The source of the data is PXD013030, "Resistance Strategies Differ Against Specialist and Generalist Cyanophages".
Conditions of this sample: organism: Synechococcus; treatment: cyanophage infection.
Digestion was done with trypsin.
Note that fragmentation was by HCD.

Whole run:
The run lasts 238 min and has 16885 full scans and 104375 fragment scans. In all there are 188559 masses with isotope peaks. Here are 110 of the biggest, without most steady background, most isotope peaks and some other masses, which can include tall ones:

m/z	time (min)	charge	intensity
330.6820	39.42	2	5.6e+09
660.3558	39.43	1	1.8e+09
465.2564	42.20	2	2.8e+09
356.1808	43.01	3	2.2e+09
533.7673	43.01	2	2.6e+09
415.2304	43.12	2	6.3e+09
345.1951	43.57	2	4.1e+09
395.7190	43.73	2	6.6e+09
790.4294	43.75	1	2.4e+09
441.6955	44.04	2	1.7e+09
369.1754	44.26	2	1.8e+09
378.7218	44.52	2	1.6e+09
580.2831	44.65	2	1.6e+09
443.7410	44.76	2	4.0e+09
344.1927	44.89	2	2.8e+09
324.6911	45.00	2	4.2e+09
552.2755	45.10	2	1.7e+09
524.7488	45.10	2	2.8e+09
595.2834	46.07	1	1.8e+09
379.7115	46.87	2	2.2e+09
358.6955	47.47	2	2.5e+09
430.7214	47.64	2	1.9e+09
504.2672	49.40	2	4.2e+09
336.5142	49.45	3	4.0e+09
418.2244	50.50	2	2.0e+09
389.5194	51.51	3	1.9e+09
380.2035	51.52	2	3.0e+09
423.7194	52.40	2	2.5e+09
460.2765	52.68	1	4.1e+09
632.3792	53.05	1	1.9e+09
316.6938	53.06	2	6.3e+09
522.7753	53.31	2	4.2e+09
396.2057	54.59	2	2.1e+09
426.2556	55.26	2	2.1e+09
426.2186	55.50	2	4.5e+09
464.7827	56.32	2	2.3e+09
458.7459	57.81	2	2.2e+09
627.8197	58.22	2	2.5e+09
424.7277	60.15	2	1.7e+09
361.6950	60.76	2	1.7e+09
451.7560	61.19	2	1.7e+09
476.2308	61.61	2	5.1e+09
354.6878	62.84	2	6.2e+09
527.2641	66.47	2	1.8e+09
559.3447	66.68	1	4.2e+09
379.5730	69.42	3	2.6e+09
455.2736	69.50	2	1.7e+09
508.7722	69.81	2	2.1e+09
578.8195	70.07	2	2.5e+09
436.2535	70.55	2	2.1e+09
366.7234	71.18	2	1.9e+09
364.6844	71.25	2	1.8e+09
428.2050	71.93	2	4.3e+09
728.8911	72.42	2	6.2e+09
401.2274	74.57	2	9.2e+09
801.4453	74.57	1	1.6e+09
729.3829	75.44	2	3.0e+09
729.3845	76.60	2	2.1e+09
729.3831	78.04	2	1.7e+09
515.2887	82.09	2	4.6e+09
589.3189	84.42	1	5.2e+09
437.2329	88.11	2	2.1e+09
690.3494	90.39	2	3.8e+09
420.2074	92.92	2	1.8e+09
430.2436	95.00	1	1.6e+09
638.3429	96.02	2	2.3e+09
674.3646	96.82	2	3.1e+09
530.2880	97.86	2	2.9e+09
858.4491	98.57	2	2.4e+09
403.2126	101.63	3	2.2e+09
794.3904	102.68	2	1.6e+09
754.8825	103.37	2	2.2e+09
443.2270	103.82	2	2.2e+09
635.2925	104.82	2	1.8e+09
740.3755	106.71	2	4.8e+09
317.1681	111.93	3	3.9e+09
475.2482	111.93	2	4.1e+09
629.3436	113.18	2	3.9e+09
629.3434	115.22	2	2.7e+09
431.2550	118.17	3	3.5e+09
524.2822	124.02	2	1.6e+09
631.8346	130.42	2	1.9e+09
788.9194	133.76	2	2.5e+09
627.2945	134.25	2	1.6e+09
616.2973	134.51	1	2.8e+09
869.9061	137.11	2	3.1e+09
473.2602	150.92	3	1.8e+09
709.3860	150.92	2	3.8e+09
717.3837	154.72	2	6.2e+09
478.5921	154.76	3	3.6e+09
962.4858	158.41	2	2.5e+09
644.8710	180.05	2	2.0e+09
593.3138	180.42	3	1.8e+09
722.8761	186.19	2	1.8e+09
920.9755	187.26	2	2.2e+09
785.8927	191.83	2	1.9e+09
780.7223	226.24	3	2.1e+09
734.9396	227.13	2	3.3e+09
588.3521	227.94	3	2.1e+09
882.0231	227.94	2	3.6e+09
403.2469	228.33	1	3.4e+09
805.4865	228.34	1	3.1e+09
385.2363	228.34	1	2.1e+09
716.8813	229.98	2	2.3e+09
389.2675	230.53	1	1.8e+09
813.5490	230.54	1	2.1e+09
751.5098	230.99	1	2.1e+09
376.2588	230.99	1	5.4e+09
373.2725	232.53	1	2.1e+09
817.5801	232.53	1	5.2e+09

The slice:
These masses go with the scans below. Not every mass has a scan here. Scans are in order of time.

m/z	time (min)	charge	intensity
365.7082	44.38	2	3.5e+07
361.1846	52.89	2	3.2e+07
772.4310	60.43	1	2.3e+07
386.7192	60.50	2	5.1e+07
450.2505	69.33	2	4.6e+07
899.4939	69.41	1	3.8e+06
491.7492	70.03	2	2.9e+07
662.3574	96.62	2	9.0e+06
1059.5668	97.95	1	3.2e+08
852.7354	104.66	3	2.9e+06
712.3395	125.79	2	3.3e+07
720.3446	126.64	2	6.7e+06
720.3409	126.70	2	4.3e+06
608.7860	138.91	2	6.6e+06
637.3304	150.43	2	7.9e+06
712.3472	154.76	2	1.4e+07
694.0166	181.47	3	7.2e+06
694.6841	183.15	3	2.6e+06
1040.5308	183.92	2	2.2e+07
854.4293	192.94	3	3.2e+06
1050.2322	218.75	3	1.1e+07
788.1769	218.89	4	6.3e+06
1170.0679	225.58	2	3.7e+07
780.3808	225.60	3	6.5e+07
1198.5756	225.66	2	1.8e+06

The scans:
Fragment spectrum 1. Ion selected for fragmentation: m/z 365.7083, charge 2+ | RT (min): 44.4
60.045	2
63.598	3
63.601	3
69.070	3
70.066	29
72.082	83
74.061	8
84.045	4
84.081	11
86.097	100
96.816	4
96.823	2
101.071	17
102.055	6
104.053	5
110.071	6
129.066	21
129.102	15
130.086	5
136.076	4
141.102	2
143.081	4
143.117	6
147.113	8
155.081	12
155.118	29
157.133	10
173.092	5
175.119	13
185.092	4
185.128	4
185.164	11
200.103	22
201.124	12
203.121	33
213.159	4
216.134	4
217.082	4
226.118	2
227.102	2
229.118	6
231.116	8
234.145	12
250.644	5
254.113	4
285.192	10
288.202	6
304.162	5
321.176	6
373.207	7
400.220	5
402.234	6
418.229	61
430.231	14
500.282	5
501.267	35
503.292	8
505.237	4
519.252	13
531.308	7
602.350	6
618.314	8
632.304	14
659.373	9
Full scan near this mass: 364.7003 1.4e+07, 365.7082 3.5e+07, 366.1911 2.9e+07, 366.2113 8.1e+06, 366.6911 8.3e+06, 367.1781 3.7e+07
Top hit: AGAIPSSK (high)
Peaks accounted for: 60.045 is imm S, 70.066 is imm P, 84.081 is imm K-NH3, 86.097 is imm L/I, 101.071 is a2, 129.066 is b2, 129.102 is y1-H2O, 130.086 is y1-NH3, 147.113 is y1, 200.103 is b3, 216.134 is y2-H2O, 234.145 is y2, 321.176 is y3, 400.220 is y4-H2O, 418.229 is y4, 531.308 is y5, 602.350 is y6, 659.373 is y7

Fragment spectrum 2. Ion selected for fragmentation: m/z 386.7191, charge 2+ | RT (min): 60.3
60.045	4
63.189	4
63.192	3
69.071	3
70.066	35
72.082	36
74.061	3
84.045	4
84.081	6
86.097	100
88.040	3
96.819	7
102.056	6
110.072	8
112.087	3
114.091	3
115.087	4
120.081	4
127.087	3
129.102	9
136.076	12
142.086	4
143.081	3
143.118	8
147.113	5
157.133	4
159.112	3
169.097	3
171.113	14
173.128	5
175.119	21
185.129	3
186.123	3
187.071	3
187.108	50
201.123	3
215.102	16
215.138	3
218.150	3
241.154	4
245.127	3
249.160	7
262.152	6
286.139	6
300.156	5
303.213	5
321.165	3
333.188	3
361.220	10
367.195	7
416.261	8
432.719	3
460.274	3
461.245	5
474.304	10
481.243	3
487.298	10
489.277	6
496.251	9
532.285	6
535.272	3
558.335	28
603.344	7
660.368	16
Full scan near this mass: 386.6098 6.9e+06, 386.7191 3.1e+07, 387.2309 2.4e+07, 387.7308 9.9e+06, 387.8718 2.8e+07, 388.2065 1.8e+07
Top hit: (ac)-VVAQASR (high)
Peaks accounted for: 60.045 is imm S, 72.082 is imm V, 84.045 is imm Q-NH3, 112.087 is imm R-NH3, 114.091 is a1, 142.086 is b1, 175.119 is y1, 241.154 is b2, 245.127 is y2-NH3, 262.152 is y2, 333.188 is y3, 461.245 is y4, 532.285 is y5

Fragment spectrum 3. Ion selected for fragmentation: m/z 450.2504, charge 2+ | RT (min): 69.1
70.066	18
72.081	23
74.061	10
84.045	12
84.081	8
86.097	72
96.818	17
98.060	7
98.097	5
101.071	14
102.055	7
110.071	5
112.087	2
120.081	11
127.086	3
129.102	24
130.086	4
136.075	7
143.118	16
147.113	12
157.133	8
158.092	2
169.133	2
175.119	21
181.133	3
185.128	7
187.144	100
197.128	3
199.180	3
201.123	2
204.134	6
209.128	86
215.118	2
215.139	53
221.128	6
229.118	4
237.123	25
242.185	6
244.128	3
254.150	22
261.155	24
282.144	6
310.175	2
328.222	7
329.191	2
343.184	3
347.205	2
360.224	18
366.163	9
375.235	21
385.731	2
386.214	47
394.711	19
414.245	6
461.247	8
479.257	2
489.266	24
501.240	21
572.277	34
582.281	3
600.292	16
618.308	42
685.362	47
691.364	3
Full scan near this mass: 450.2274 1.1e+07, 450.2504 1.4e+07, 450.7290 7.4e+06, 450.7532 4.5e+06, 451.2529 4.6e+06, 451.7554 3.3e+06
Top hit: TLLADGPGR (high)
Peaks accounted for: 70.066 is imm P, 74.061 is a1, 86.097 is imm L/I, 112.087 is imm R-NH3, 157.133 is int(LA-CO), 158.092 is y1-NH3, 175.119 is y1, 185.128 is int(LA), 187.144 is a2, 197.128 is b2-H2O, 215.139 is b2, 328.222 is b3, 329.191 is y3, 343.184 is y7++, 386.214 is y4, 501.240 is y5, 572.277 is y6, 685.362 is y7

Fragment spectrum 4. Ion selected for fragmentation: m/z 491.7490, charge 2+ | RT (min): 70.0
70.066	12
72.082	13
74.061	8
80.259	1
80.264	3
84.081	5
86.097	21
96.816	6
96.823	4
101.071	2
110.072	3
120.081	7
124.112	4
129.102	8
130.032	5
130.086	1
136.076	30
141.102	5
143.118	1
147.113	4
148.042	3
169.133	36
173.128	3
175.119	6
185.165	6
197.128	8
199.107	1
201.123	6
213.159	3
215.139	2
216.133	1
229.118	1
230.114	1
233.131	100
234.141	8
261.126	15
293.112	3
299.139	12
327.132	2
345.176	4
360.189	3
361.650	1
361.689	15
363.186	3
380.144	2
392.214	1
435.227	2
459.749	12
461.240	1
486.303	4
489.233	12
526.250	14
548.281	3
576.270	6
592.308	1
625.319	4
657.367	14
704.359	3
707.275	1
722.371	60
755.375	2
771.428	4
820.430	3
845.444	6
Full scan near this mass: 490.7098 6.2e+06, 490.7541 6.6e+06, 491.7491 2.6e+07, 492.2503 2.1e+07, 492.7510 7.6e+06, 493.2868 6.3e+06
Top hit: M(ox)LPVYESK (high)
Peaks accounted for: 70.066 is imm P, 72.082 is imm V, 84.081 is imm K-NH3, 86.097 is imm L/I, 129.102 is y1-H2O, 130.086 is y1-NH3, 136.076 is imm Y, 147.113 is y1, 197.128 is b2-CH4SO, 216.133 is y2-H2O, 233.131 is a2, 234.141 is y2, 261.126 is b2, 293.112 is int(YE), 345.176 is y3-H2O, 360.189 is int(PVY), 361.689 is y6++, 363.186 is y3, 380.144 is int(YES), 459.749 is precursor-CH4SO++, 489.233 is int(PVYE), 526.250 is y4, 576.270 is int(PVYES), 625.319 is y5, 704.359 is y6-H2O, 722.371 is y6

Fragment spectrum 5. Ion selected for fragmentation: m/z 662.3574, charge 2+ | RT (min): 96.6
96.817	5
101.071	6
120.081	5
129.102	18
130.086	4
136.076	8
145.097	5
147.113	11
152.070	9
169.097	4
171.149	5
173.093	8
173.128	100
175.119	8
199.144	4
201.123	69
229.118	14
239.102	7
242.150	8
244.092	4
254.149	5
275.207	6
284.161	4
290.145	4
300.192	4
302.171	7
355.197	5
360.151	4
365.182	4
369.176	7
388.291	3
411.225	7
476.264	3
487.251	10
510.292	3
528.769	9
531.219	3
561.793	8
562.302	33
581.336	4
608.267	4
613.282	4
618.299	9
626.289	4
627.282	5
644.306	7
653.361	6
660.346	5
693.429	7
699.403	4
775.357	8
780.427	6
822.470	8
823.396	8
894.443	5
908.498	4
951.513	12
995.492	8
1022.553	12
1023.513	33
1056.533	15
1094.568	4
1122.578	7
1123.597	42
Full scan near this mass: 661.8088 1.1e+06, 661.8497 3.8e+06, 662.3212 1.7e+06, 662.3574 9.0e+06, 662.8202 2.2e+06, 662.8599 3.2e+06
Top hit: TVTAEESAFLKK (fairly high)
Peaks accounted for: 120.081 is imm F, 129.102 is y1-H2O, 130.086 is y1-NH3, 145.097 is int(TA-CO), 147.113 is y1, 173.093 is int(TA), 173.128 is a2, 201.123 is b2, 275.207 is y2, 284.161 is b3-H2O, 302.171 is b3, 355.197 is b4-H2O, 388.291 is y3, 476.264 is y8++, 562.302 is y10++, 613.282 is b6-H2O, 653.361 is precursor-H2O++, 693.429 is y6, 822.470 is y7, 951.513 is y8, 1022.553 is y9, 1123.597 is y10

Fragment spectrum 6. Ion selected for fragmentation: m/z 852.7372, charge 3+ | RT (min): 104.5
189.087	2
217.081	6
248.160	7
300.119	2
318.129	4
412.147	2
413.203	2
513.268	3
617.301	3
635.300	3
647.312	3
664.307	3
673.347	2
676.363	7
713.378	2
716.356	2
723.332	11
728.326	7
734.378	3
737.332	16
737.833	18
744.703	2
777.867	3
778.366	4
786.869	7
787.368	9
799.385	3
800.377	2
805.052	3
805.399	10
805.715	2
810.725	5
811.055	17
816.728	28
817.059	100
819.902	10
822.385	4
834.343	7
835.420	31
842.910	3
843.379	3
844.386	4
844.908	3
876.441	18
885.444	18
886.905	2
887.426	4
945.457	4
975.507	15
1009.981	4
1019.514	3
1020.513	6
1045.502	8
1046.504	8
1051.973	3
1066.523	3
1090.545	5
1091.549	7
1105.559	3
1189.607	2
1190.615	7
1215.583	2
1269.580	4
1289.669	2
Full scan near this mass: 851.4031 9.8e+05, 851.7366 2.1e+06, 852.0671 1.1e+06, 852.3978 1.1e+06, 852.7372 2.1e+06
Top hit: no confident match

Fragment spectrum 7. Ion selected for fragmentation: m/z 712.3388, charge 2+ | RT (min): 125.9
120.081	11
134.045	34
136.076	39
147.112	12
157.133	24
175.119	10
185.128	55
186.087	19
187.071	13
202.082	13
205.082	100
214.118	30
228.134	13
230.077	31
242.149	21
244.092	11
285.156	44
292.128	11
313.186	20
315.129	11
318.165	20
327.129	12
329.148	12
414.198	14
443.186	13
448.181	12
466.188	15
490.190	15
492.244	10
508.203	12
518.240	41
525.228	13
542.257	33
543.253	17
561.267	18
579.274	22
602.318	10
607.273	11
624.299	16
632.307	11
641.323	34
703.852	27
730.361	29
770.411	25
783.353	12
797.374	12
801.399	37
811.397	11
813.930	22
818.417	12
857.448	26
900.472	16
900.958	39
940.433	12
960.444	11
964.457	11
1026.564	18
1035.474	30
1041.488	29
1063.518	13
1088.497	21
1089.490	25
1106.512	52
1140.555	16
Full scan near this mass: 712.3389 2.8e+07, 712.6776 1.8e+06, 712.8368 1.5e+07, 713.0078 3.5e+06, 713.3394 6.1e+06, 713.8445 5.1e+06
Top hit: VNAEQVSSYGALAD (high)
Peaks accounted for: 134.045 is y1, 136.076 is imm Y, 187.071 is y2-H2O, 205.082 is y2, 214.118 is b2, 242.149 is int(GAL), 285.156 is b3, 292.128 is int(YGA), 313.186 is int(GALA), 315.129 is int(NAE), 318.165 is y3, 414.198 is b4, 443.186 is int(NAEQ), 525.228 is b5-NH3, 542.257 is b5, 624.299 is b6-NH3, 641.323 is b6, 783.353 is y8, 797.374 is b8-H2O, 960.444 is b9-H2O, 1035.474 is b10, 1088.497 is b11-H2O, 1089.490 is b11-NH3, 1106.512 is b11

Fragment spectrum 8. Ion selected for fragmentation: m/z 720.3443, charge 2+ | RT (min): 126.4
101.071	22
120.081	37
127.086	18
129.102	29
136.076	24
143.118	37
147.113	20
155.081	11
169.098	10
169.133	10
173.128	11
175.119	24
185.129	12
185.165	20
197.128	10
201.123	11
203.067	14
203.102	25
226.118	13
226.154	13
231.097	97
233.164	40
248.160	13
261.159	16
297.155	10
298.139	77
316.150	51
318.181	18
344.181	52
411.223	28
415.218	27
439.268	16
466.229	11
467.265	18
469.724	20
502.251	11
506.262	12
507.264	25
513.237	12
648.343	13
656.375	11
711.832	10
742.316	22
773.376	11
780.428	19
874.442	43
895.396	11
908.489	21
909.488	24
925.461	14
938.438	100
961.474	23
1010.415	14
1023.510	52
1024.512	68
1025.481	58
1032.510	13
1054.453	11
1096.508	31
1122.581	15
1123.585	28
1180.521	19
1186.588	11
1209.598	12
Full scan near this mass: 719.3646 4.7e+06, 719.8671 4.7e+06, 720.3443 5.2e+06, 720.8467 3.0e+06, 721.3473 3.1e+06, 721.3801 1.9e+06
Top hit: TELASPVSDFM(ox)AR (high)
Peaks accounted for: 120.081 is imm F, 175.119 is y1, 203.102 is a2, 231.097 is b2, 344.181 is b3, 415.218 is b4, 469.724 is y8++, 502.251 is b5, 513.237 is y9++, 711.832 is precursor-NH3++, 742.316 is y6, 874.442 is y8-CH4SO, 938.438 is y8, 961.474 is y9-CH4SO, 1025.481 is y9, 1032.510 is y10-CH4SO, 1096.508 is y10, 1209.598 is y11

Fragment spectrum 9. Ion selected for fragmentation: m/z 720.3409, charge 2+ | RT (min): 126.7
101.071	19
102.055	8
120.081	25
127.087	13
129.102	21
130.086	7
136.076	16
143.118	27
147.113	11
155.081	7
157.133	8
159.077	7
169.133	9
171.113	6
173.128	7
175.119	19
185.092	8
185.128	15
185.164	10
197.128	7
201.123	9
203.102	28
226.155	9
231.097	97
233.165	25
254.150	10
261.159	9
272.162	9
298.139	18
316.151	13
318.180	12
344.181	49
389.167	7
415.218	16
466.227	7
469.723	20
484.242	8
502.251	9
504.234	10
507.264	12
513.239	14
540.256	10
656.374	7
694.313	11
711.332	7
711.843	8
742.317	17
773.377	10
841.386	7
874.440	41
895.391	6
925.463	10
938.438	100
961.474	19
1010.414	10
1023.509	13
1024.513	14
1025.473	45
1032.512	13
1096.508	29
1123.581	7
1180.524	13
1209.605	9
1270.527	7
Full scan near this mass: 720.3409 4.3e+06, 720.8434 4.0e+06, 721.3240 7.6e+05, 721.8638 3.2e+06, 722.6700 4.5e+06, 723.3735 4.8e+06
Same precursor as scan 8 and at about the same time. The peaks in common include that scan's b5, y1, y6, y8, y8++, y9, y9++ and y10.
Top hit: TELASPVSDFM(ox)AR (fairly high)
Peaks accounted for: 102.055 is imm E, 120.081 is imm F, 157.133 is int(LA-CO), 159.077 is int(AS), 169.133 is int(PV-CO), 175.119 is y1, 185.092 is int(SP), 185.128 is int(LA), 197.128 is int(PV), 203.102 is a2, 231.097 is b2, 254.150 is int(LAS-H2O), 272.162 is int(LAS), 344.181 is b3, 415.218 is b4, 469.723 is y8++, 484.242 is b5-H2O, 502.251 is b5, 504.234 is y9-H2O++, 513.239 is y9++, 540.256 is y4, 742.317 is y6, 841.386 is y7, 874.440 is y8-CH4SO, 938.438 is y8, 961.474 is y9-CH4SO, 1025.473 is y9, 1032.512 is y10-CH4SO, 1096.508 is y10

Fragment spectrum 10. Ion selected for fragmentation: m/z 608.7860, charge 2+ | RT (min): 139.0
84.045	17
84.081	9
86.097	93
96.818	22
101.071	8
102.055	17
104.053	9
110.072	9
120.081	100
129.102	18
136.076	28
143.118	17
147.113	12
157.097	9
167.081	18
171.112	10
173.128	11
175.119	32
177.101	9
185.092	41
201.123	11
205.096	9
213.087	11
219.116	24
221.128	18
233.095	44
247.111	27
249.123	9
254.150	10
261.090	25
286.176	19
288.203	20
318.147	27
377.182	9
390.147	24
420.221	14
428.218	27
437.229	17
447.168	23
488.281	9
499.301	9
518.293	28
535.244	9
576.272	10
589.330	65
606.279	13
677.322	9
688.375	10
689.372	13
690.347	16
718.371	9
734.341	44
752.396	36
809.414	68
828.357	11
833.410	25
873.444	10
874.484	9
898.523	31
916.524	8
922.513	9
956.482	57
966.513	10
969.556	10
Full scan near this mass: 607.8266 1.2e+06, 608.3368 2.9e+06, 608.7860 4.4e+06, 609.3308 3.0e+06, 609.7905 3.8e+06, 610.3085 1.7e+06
Top hit: EMFGYATELR (high)
Peaks accounted for: 84.045 is imm E-H2O, 86.097 is imm L/I, 102.055 is a1, 104.053 is imm M, 120.081 is imm F, 136.076 is imm Y, 175.119 is y1, 177.101 is int(FG-CO), 205.096 is int(FG), 233.095 is a2, 261.090 is b2, 288.203 is y2, 390.147 is b3-H2O, 447.168 is b4-H2O, 518.293 is y4, 589.330 is y5, 752.396 is y6, 809.414 is y7, 956.482 is y8

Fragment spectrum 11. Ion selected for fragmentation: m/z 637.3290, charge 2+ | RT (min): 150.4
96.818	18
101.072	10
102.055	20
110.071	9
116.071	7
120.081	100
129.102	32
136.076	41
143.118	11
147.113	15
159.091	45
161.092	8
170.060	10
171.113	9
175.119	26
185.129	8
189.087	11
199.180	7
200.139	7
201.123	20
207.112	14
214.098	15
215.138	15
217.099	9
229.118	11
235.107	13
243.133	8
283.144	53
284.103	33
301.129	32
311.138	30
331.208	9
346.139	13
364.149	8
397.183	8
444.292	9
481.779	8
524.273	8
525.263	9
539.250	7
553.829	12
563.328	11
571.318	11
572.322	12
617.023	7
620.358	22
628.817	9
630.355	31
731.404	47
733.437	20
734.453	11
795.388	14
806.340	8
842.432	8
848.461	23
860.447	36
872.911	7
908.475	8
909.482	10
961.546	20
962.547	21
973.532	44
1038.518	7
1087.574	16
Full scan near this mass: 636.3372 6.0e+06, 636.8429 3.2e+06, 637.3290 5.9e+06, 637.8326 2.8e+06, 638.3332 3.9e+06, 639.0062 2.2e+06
Top hit: WNLETGELGVR (high)
Peaks accounted for: 102.055 is imm E, 159.091 is imm W, 175.119 is y1, 284.103 is b2-NH3, 301.129 is b2, 331.208 is y3, 397.183 is b3-NH3, 444.292 is y4, 628.817 is precursor-NH3++, 630.355 is y6, 731.404 is y7, 842.432 is y8-H2O, 860.447 is y8, 973.532 is y9, 1087.574 is y10

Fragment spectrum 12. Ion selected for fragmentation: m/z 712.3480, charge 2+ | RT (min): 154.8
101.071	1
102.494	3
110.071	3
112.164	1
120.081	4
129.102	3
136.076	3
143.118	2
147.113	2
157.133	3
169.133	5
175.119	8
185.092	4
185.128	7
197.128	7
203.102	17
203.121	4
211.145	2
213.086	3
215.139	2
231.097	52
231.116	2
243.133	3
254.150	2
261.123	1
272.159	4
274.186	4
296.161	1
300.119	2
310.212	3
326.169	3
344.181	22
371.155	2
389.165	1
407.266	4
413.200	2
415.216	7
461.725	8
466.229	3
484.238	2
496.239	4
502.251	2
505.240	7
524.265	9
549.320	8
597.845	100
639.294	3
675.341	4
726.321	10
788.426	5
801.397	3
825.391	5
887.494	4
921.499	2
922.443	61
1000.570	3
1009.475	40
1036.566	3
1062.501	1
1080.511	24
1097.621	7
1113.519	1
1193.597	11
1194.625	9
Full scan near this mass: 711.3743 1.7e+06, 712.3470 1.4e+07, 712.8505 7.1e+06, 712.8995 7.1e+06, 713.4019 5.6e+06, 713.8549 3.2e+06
Relative to scan 9, the neutral mass is about 15.99 Da lighter. The peaks in common include that scan's b2, b3, b4, b5 and y1. Moved by the same mass, divided by the ion's charge: that scan's y4 to 524.265, y6 to 726.321, y7 to 825.391, y8 to 922.443, y8++ to 461.725.
Top hit: TELASPVSDFMAR (high)
Peaks accounted for: 120.081 is imm F, 157.133 is int(LA-CO), 169.133 is int(PV-CO), 175.119 is y1, 185.092 is int(SP), 185.128 is int(LA), 197.128 is int(PV), 203.102 is a2, 213.086 is b2-H2O, 215.139 is int(EL-CO), 231.097 is b2, 243.133 is int(EL), 254.150 is int(LAS-H2O), 272.159 is int(LAS), 326.169 is b3-H2O, 344.181 is b3, 413.200 is y7++, 415.216 is b4, 461.725 is y8++, 484.238 is b5-H2O, 496.239 is y9-H2O++, 502.251 is b5, 505.240 is y9++, 524.265 is y4, 639.294 is y5, 726.321 is y6, 825.391 is y7, 922.443 is y8, 1009.475 is y9, 1062.501 is y10-H2O, 1080.511 is y10, 1193.597 is y11

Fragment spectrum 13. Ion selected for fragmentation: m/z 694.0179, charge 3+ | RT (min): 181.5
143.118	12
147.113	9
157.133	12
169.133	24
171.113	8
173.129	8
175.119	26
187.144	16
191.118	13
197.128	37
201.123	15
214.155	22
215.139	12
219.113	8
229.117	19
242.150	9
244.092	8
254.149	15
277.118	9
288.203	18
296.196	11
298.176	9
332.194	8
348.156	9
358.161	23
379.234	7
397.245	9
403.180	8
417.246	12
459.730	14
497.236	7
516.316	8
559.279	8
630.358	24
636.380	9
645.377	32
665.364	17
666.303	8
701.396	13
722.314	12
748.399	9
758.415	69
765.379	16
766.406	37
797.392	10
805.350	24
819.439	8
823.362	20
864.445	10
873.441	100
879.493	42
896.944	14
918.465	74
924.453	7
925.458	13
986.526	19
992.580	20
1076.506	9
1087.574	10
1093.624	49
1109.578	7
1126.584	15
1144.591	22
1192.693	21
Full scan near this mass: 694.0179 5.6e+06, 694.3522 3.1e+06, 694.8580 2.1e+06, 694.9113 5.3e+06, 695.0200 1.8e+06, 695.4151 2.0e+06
Top hit: FAM(ox)N(deam)GALTIGTLDGANVEIR (fairly high)
Peaks accounted for: 175.119 is y1, 191.118 is a2, 219.113 is b2, 242.150 is int(GAL), 244.092 is int(N(deam)GA), 288.203 is y2, 417.246 is y3, 516.316 is y4, 630.358 is y5, 701.396 is y6, 722.314 is b7, 758.415 is y7, 805.350 is b8-H2O, 823.362 is b8, 873.441 is y8, 986.526 is y9, 1076.506 is b11-H2O, 1087.574 is y10, 1126.584 is y11-H2O, 1144.591 is y11

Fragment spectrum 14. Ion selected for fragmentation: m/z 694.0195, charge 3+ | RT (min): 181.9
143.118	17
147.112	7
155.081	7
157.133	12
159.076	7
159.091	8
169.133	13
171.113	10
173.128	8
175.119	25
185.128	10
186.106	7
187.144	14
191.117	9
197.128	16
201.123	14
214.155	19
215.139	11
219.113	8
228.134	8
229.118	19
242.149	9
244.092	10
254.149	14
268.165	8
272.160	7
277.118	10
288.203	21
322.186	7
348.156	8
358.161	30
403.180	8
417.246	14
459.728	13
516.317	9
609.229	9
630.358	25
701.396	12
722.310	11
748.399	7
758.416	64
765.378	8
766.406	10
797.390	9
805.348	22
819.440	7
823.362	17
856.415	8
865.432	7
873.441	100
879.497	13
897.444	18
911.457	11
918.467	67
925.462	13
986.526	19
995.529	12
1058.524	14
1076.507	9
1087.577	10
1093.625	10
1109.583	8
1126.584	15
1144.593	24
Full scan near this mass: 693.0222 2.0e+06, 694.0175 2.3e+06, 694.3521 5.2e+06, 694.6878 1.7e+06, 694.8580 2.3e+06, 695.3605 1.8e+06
The same precursor as scan 13 and at about the same time. Shared peaks include scan 13's y4, y5, y6, y7, y8, y9, y10 and y11.
Top hit: FAM(ox)N(deam)GALTIGTLDGANVEIR (fairly high)
Peaks accounted for: 143.118 is int(IG-CO), 157.133 is int(AL-CO), 159.076 is int(GT), 171.113 is int(IG), 175.119 is y1, 185.128 is int(AL), 187.144 is int(LT-CO), 191.117 is a2, 197.128 is int(LT-H2O), 201.123 is int(LD-CO), 215.139 is int(LT), 219.113 is b2, 229.118 is int(LD), 242.149 is int(GAL), 244.092 is int(N(deam)GA), 254.149 is int(TIG-H2O), 272.160 is int(TIG), 288.203 is y2, 417.246 is y3, 516.317 is y4, 609.229 is b6, 630.358 is y5, 701.396 is y6, 722.310 is b7, 758.416 is y7, 805.348 is b8-H2O, 823.362 is b8, 856.415 is y8-NH3, 873.441 is y8, 986.526 is y9, 1076.507 is b11-H2O, 1087.577 is y10, 1126.584 is y11-H2O, 1144.593 is y11

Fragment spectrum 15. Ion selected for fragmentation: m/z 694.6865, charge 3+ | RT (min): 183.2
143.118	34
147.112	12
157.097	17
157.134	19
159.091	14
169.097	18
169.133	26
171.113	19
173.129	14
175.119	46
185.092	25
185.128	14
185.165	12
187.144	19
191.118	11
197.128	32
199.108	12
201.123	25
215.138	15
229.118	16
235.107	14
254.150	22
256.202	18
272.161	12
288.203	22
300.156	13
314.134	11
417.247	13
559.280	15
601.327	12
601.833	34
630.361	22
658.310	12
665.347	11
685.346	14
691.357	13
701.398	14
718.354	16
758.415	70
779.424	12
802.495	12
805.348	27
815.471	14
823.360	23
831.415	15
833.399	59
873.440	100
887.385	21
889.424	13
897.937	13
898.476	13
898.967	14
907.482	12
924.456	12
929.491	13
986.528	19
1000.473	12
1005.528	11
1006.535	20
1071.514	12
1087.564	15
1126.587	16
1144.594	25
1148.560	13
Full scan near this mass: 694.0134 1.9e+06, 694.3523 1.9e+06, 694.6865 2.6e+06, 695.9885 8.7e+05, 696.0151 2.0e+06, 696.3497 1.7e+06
Top hit: FAM(ox)N(deam)GALTIGTLDGANVEIR isolated at M+2 (fairly high)
Peaks accounted for: 175.119 is y1, 191.118 is a2, 254.150 is int(TIG-H2O), 272.161 is int(TIG), 288.203 is y2, 417.247 is y3, 630.361 is y5, 701.398 is y6, 758.415 is y7, 805.348 is b8-H2O, 823.360 is b8, 873.440 is y8, 986.528 is y9, 1087.564 is y10, 1126.587 is y11-H2O, 1144.594 is y11

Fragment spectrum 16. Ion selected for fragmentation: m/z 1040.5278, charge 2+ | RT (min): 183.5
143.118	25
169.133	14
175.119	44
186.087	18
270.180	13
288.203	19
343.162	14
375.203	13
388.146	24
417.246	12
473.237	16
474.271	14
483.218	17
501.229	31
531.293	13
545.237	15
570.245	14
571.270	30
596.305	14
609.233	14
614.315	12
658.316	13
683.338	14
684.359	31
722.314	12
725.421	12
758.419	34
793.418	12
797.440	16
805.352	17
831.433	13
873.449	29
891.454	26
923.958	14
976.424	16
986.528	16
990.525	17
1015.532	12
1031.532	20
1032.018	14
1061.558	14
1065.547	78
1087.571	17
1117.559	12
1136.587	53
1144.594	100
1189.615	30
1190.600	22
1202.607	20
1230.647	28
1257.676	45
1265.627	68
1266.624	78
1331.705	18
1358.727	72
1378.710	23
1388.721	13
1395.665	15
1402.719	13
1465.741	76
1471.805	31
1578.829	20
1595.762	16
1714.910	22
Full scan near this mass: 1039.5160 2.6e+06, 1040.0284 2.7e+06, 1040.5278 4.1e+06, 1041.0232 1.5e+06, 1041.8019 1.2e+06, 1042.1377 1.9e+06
Same neutral mass as scan 14, in a different charge state, but 2 min later. The peaks in common include that scan's y1, y2, y3, y7, y8, y9, y10 and y11.
Top hit: FAM(ox)N(deam)GALTIGTLDGANVEIR (fairly high)
Peaks accounted for: 175.119 is y1, 288.203 is y2, 343.162 is int(NVE), 417.246 is y3, 545.237 is b6-CH4SO, 609.233 is b6, 658.316 is b7-CH4SO, 684.359 is y6-NH3, 722.314 is b7, 758.419 is y7, 805.352 is b8-H2O, 873.449 is y8, 986.528 is y9, 1032.018 is precursor-NH3++, 1087.571 is y10, 1144.594 is y11, 1257.676 is y12, 1358.727 is y13, 1471.805 is y14, 1714.910 is y17

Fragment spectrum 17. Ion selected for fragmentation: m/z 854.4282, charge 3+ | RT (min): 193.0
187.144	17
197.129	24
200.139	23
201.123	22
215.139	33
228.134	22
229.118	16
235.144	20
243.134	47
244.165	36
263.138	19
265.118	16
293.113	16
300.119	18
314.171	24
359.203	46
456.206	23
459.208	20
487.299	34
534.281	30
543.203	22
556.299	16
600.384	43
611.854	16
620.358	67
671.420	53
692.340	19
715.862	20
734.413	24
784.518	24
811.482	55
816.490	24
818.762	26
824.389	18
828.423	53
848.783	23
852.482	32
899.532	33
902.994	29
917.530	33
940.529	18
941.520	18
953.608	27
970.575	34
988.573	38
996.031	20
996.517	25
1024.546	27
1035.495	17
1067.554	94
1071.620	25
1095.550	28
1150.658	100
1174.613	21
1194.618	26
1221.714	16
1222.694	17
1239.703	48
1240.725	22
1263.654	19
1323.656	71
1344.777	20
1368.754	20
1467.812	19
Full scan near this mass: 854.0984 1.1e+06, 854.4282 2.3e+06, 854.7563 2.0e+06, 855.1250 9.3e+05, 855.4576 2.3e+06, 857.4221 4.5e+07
Top hit: TAEPAPEEPIWTGLPMQAGEPIPK isolated at M+2 (very low)
Peaks accounted for: 244.165 is y2, 534.281 is y10++, 1035.495 is b10, 1067.554 is y10

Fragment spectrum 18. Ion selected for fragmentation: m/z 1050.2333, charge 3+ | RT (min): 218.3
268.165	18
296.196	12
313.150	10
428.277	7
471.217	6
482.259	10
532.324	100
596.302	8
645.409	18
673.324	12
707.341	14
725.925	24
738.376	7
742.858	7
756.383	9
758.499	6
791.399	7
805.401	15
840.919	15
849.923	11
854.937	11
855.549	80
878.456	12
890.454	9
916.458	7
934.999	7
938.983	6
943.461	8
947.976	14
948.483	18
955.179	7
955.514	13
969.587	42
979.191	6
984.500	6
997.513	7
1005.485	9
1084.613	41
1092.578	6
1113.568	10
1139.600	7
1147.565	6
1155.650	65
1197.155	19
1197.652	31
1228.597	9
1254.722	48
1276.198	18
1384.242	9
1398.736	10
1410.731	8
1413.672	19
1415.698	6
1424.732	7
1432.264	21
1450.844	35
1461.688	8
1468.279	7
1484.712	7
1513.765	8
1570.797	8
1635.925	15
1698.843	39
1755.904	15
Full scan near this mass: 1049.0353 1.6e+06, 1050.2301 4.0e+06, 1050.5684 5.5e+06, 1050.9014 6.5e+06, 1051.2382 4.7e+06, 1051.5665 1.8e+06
Top hit: LTAPSQGTPIRFEN(deam)GQPVVADNPIIPFIR (high)
Peaks accounted for: 268.165 is b3-H2O, 296.196 is int(PVV), 313.150 is int(PSQ), 428.277 is y7++, 471.217 is int(PSQGT), 482.259 is int(PVVAD), 532.324 is y4, 596.302 is int(PVVADN), 645.409 is y5, 725.925 is y13++, 738.376 is b8-H2O, 756.383 is b8, 758.499 is y6, 840.919 is b16-H2O++, 849.923 is b16++, 855.549 is y7, 938.983 is b18-H2O++, 947.976 is b18++, 948.483 is b18++ isotope, 955.179 is y26+++, 955.514 is y26+++ isotope, 969.587 is y8, 997.513 is b19++, 1084.613 is y9, 1147.565 is b22++, 1155.650 is y10, 1197.155 is y21++, 1197.652 is y21++ isotope, 1254.722 is y11, 1276.198 is y23++, 1398.736 is b13, 1432.264 is y26++, 1450.844 is y13, 1513.765 is b14, 1570.797 is b15, 1635.925 is y15, 1698.843 is b16

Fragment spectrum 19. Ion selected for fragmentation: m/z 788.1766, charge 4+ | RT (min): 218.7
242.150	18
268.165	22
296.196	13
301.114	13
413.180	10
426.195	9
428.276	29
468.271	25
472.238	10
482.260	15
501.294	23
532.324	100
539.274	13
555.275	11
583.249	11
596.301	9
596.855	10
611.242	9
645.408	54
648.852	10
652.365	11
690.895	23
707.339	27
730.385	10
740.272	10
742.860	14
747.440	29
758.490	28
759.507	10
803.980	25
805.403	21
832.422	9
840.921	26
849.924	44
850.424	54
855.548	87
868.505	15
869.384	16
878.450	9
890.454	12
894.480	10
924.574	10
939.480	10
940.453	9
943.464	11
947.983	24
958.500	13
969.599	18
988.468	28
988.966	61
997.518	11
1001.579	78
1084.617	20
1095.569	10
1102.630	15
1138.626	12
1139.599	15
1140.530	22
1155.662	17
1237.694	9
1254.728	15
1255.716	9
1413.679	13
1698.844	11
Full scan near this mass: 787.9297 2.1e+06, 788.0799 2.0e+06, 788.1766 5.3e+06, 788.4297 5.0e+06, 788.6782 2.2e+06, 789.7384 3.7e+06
Top hit: LTAPSQGTPIRFEN(deam)GQPVVADNPIIPFIR isolated at M+1 (medium)
Peaks accounted for: 268.165 is b3-H2O, 296.196 is int(PVV), 301.114 is int(N(deam)GQ), 428.276 is y7++, 482.260 is int(PVVAD), 532.324 is y4, 596.301 is int(PVVADN), 645.408 is y5, 758.490 is y6, 840.921 is b16-H2O++, 849.924 is b16++, 850.424 is b16++ isotope, 855.548 is y7, 939.480 is b18-NH3++, 947.983 is b18++, 969.599 is y8, 997.518 is b19++, 1084.617 is y9, 1138.626 is y10-NH3, 1155.662 is y10, 1237.694 is y11-NH3, 1254.728 is y11, 1698.844 is b16

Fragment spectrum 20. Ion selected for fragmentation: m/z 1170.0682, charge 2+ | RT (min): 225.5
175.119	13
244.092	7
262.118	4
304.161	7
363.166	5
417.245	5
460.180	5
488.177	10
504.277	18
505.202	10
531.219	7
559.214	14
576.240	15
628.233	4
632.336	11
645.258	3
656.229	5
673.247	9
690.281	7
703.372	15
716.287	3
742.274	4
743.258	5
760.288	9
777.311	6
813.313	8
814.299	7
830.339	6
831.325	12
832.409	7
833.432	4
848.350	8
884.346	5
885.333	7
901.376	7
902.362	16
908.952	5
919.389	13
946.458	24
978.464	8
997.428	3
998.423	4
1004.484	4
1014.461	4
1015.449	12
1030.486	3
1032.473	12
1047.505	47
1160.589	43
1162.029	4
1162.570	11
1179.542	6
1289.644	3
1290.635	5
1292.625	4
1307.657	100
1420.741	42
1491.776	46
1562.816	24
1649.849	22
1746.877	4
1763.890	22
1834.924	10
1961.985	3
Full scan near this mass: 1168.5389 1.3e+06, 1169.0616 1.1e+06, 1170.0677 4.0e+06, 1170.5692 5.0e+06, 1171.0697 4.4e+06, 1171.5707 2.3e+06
Top hit: AGDFNANSAAIFLTNEAQSLER (high)
Peaks accounted for: 175.119 is y1, 244.092 is b3, 262.118 is int(FN), 304.161 is y2, 417.245 is y3, 488.177 is b5-NH3, 504.277 is y4, 505.202 is b5, 559.214 is b6-NH3, 576.240 is b6, 632.336 is y5, 690.281 is b7, 703.372 is y6, 760.288 is b8-NH3, 777.311 is b8, 830.339 is b9-H2O, 831.325 is b9-NH3, 832.409 is y7, 848.350 is b9, 901.376 is b10-H2O, 902.362 is b10-NH3, 919.389 is b10, 946.458 is y8, 1004.484 is a11, 1014.461 is b11-H2O, 1015.449 is b11-NH3, 1030.486 is y9-NH3, 1032.473 is b11, 1047.505 is y9, 1160.589 is y10, 1179.542 is b12, 1289.644 is y11-H2O, 1290.635 is y11-NH3, 1292.625 is b13, 1307.657 is y11, 1420.741 is y12, 1491.776 is y13, 1562.816 is y14, 1649.849 is y15, 1746.877 is y16-NH3, 1763.890 is y16, 1834.924 is y17

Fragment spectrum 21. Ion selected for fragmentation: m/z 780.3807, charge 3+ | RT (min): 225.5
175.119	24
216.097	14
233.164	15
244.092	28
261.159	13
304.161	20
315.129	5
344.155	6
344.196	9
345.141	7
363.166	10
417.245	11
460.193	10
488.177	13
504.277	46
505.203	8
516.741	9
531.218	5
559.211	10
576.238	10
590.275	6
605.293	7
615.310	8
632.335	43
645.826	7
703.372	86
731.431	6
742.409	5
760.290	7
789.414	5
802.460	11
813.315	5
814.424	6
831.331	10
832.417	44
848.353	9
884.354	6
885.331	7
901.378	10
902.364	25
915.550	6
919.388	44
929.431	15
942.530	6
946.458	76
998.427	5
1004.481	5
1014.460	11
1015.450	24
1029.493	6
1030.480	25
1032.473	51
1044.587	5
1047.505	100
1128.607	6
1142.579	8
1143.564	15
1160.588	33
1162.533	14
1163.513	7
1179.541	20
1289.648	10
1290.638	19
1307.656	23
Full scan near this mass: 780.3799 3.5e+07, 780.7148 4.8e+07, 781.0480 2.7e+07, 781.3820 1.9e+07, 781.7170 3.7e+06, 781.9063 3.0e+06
The same neutral mass as scan 20, at another charge and at about the same time. Shared peaks include scan 20's y4, y5, y6, y7, y8, y9, y10 and y11.
Top hit: AGDFNANSAAIFLTNEAQSLER (high)
Peaks accounted for: 175.119 is y1, 216.097 is a3, 233.164 is int(IF-CO), 244.092 is b3, 261.159 is int(IF), 304.161 is y2, 315.129 is int(NEA), 344.155 is int(ANSA), 345.141 is int(TNE), 417.245 is y3, 488.177 is b5-NH3, 504.277 is y4, 505.203 is b5, 559.211 is b6-NH3, 576.238 is b6, 615.310 is y5-NH3, 632.335 is y5, 703.372 is y6, 760.290 is b8-NH3, 831.331 is b9-NH3, 832.417 is y7, 848.353 is b9, 901.378 is b10-H2O, 902.364 is b10-NH3, 919.388 is b10, 929.431 is y8-NH3, 946.458 is y8, 1004.481 is a11, 1014.460 is b11-H2O, 1015.450 is b11-NH3, 1029.493 is y9-H2O, 1030.480 is y9-NH3, 1032.473 is b11, 1047.505 is y9, 1142.579 is y10-H2O, 1143.564 is y10-NH3, 1160.588 is y10, 1179.541 is b12, 1289.648 is y11-H2O, 1290.638 is y11-NH3, 1307.656 is y11

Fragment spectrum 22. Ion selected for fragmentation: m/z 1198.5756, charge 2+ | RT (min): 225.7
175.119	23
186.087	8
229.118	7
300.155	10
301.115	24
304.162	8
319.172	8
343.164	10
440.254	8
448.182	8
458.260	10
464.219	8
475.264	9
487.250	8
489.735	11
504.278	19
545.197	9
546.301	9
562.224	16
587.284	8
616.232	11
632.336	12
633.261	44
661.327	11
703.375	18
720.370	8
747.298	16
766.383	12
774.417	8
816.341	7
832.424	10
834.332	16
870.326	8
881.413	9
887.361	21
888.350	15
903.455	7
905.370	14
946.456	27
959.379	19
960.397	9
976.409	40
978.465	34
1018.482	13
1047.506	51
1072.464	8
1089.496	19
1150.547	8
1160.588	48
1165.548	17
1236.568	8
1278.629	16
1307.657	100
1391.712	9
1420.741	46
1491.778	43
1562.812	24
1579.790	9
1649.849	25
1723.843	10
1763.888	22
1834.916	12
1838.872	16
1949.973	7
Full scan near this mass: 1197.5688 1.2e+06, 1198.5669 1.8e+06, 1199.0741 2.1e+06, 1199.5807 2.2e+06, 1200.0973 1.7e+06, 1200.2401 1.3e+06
Compared with scan 20, this peptide measures about 57.01 Da heavier. Shared peaks include scan 20's y10, y11, y12, y13, y14, y15, y16 and y17. Moved by the same mass: scan 20's b3 to 301.115, b5 to 562.224, b6 to 633.261, b7 to 747.298, b8 to 834.332.
Top hit: (cam)-AGDFNANSAAIFLTNEAQSLER (low); AGD(cam)FNANSAAIFLTNEAQSLER (very low)
The peaks do not settle the modification site.
Peaks accounted for, taking the likeliest candidate: 175.119 is y1, 186.087 is b2, 301.115 is b3, 304.162 is y2, 448.182 is b4, 487.250 is y4-NH3, 504.278 is y4, 545.197 is b5-NH3, 562.224 is b5, 616.232 is b6-NH3, 632.336 is y5, 633.261 is b6, 703.375 is y6, 747.298 is b7, 834.332 is b8, 887.361 is b9-H2O, 888.350 is b9-NH3, 905.370 is b9, 946.456 is y8, 959.379 is b10-NH3, 976.409 is b10, 1047.506 is y9, 1072.464 is b11-NH3, 1089.496 is b11, 1160.588 is y10, 1236.568 is b12, 1307.657 is y11, 1420.741 is y12, 1491.778 is y13, 1562.812 is y14, 1649.849 is y15, 1763.888 is y16, 1834.916 is y17

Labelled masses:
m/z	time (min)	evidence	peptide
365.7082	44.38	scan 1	AGAIPSSK
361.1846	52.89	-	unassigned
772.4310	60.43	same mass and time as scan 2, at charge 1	(ac)-VVAQASR
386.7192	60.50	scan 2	(ac)-VVAQASR
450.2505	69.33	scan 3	TLLADGPGR
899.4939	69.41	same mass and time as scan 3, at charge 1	TLLADGPGR
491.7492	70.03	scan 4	M(ox)LPVYESK
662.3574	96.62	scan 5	TVTAEESAFLKK
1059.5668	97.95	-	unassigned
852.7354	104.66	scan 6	unassigned
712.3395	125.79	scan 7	VNAEQVSSYGALAD
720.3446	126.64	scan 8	TELASPVSDFM(ox)AR
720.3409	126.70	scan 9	TELASPVSDFM(ox)AR
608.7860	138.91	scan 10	EMFGYATELR
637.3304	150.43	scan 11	WNLETGELGVR
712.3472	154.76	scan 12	TELASPVSDFMAR
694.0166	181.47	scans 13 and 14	FAM(ox)N(deam)GALTIGTLDGANVEIR
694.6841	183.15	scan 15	FAM(ox)N(deam)GALTIGTLDGANVEIR isolated at M+2
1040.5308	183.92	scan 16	FAM(ox)N(deam)GALTIGTLDGANVEIR
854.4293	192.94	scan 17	TAEPAPEEPIWTGLPMQAGEPIPK isolated at M+2 (only a guess)
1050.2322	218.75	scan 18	LTAPSQGTPIRFEN(deam)GQPVVADNPIIPFIR
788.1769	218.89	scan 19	LTAPSQGTPIRFEN(deam)GQPVVADNPIIPFIR isolated at M+1 (uncertain)
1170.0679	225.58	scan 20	AGDFNANSAAIFLTNEAQSLER
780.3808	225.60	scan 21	AGDFNANSAAIFLTNEAQSLER
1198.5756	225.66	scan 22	(cam)-AGDFNANSAAIFLTNEAQSLER (uncertain)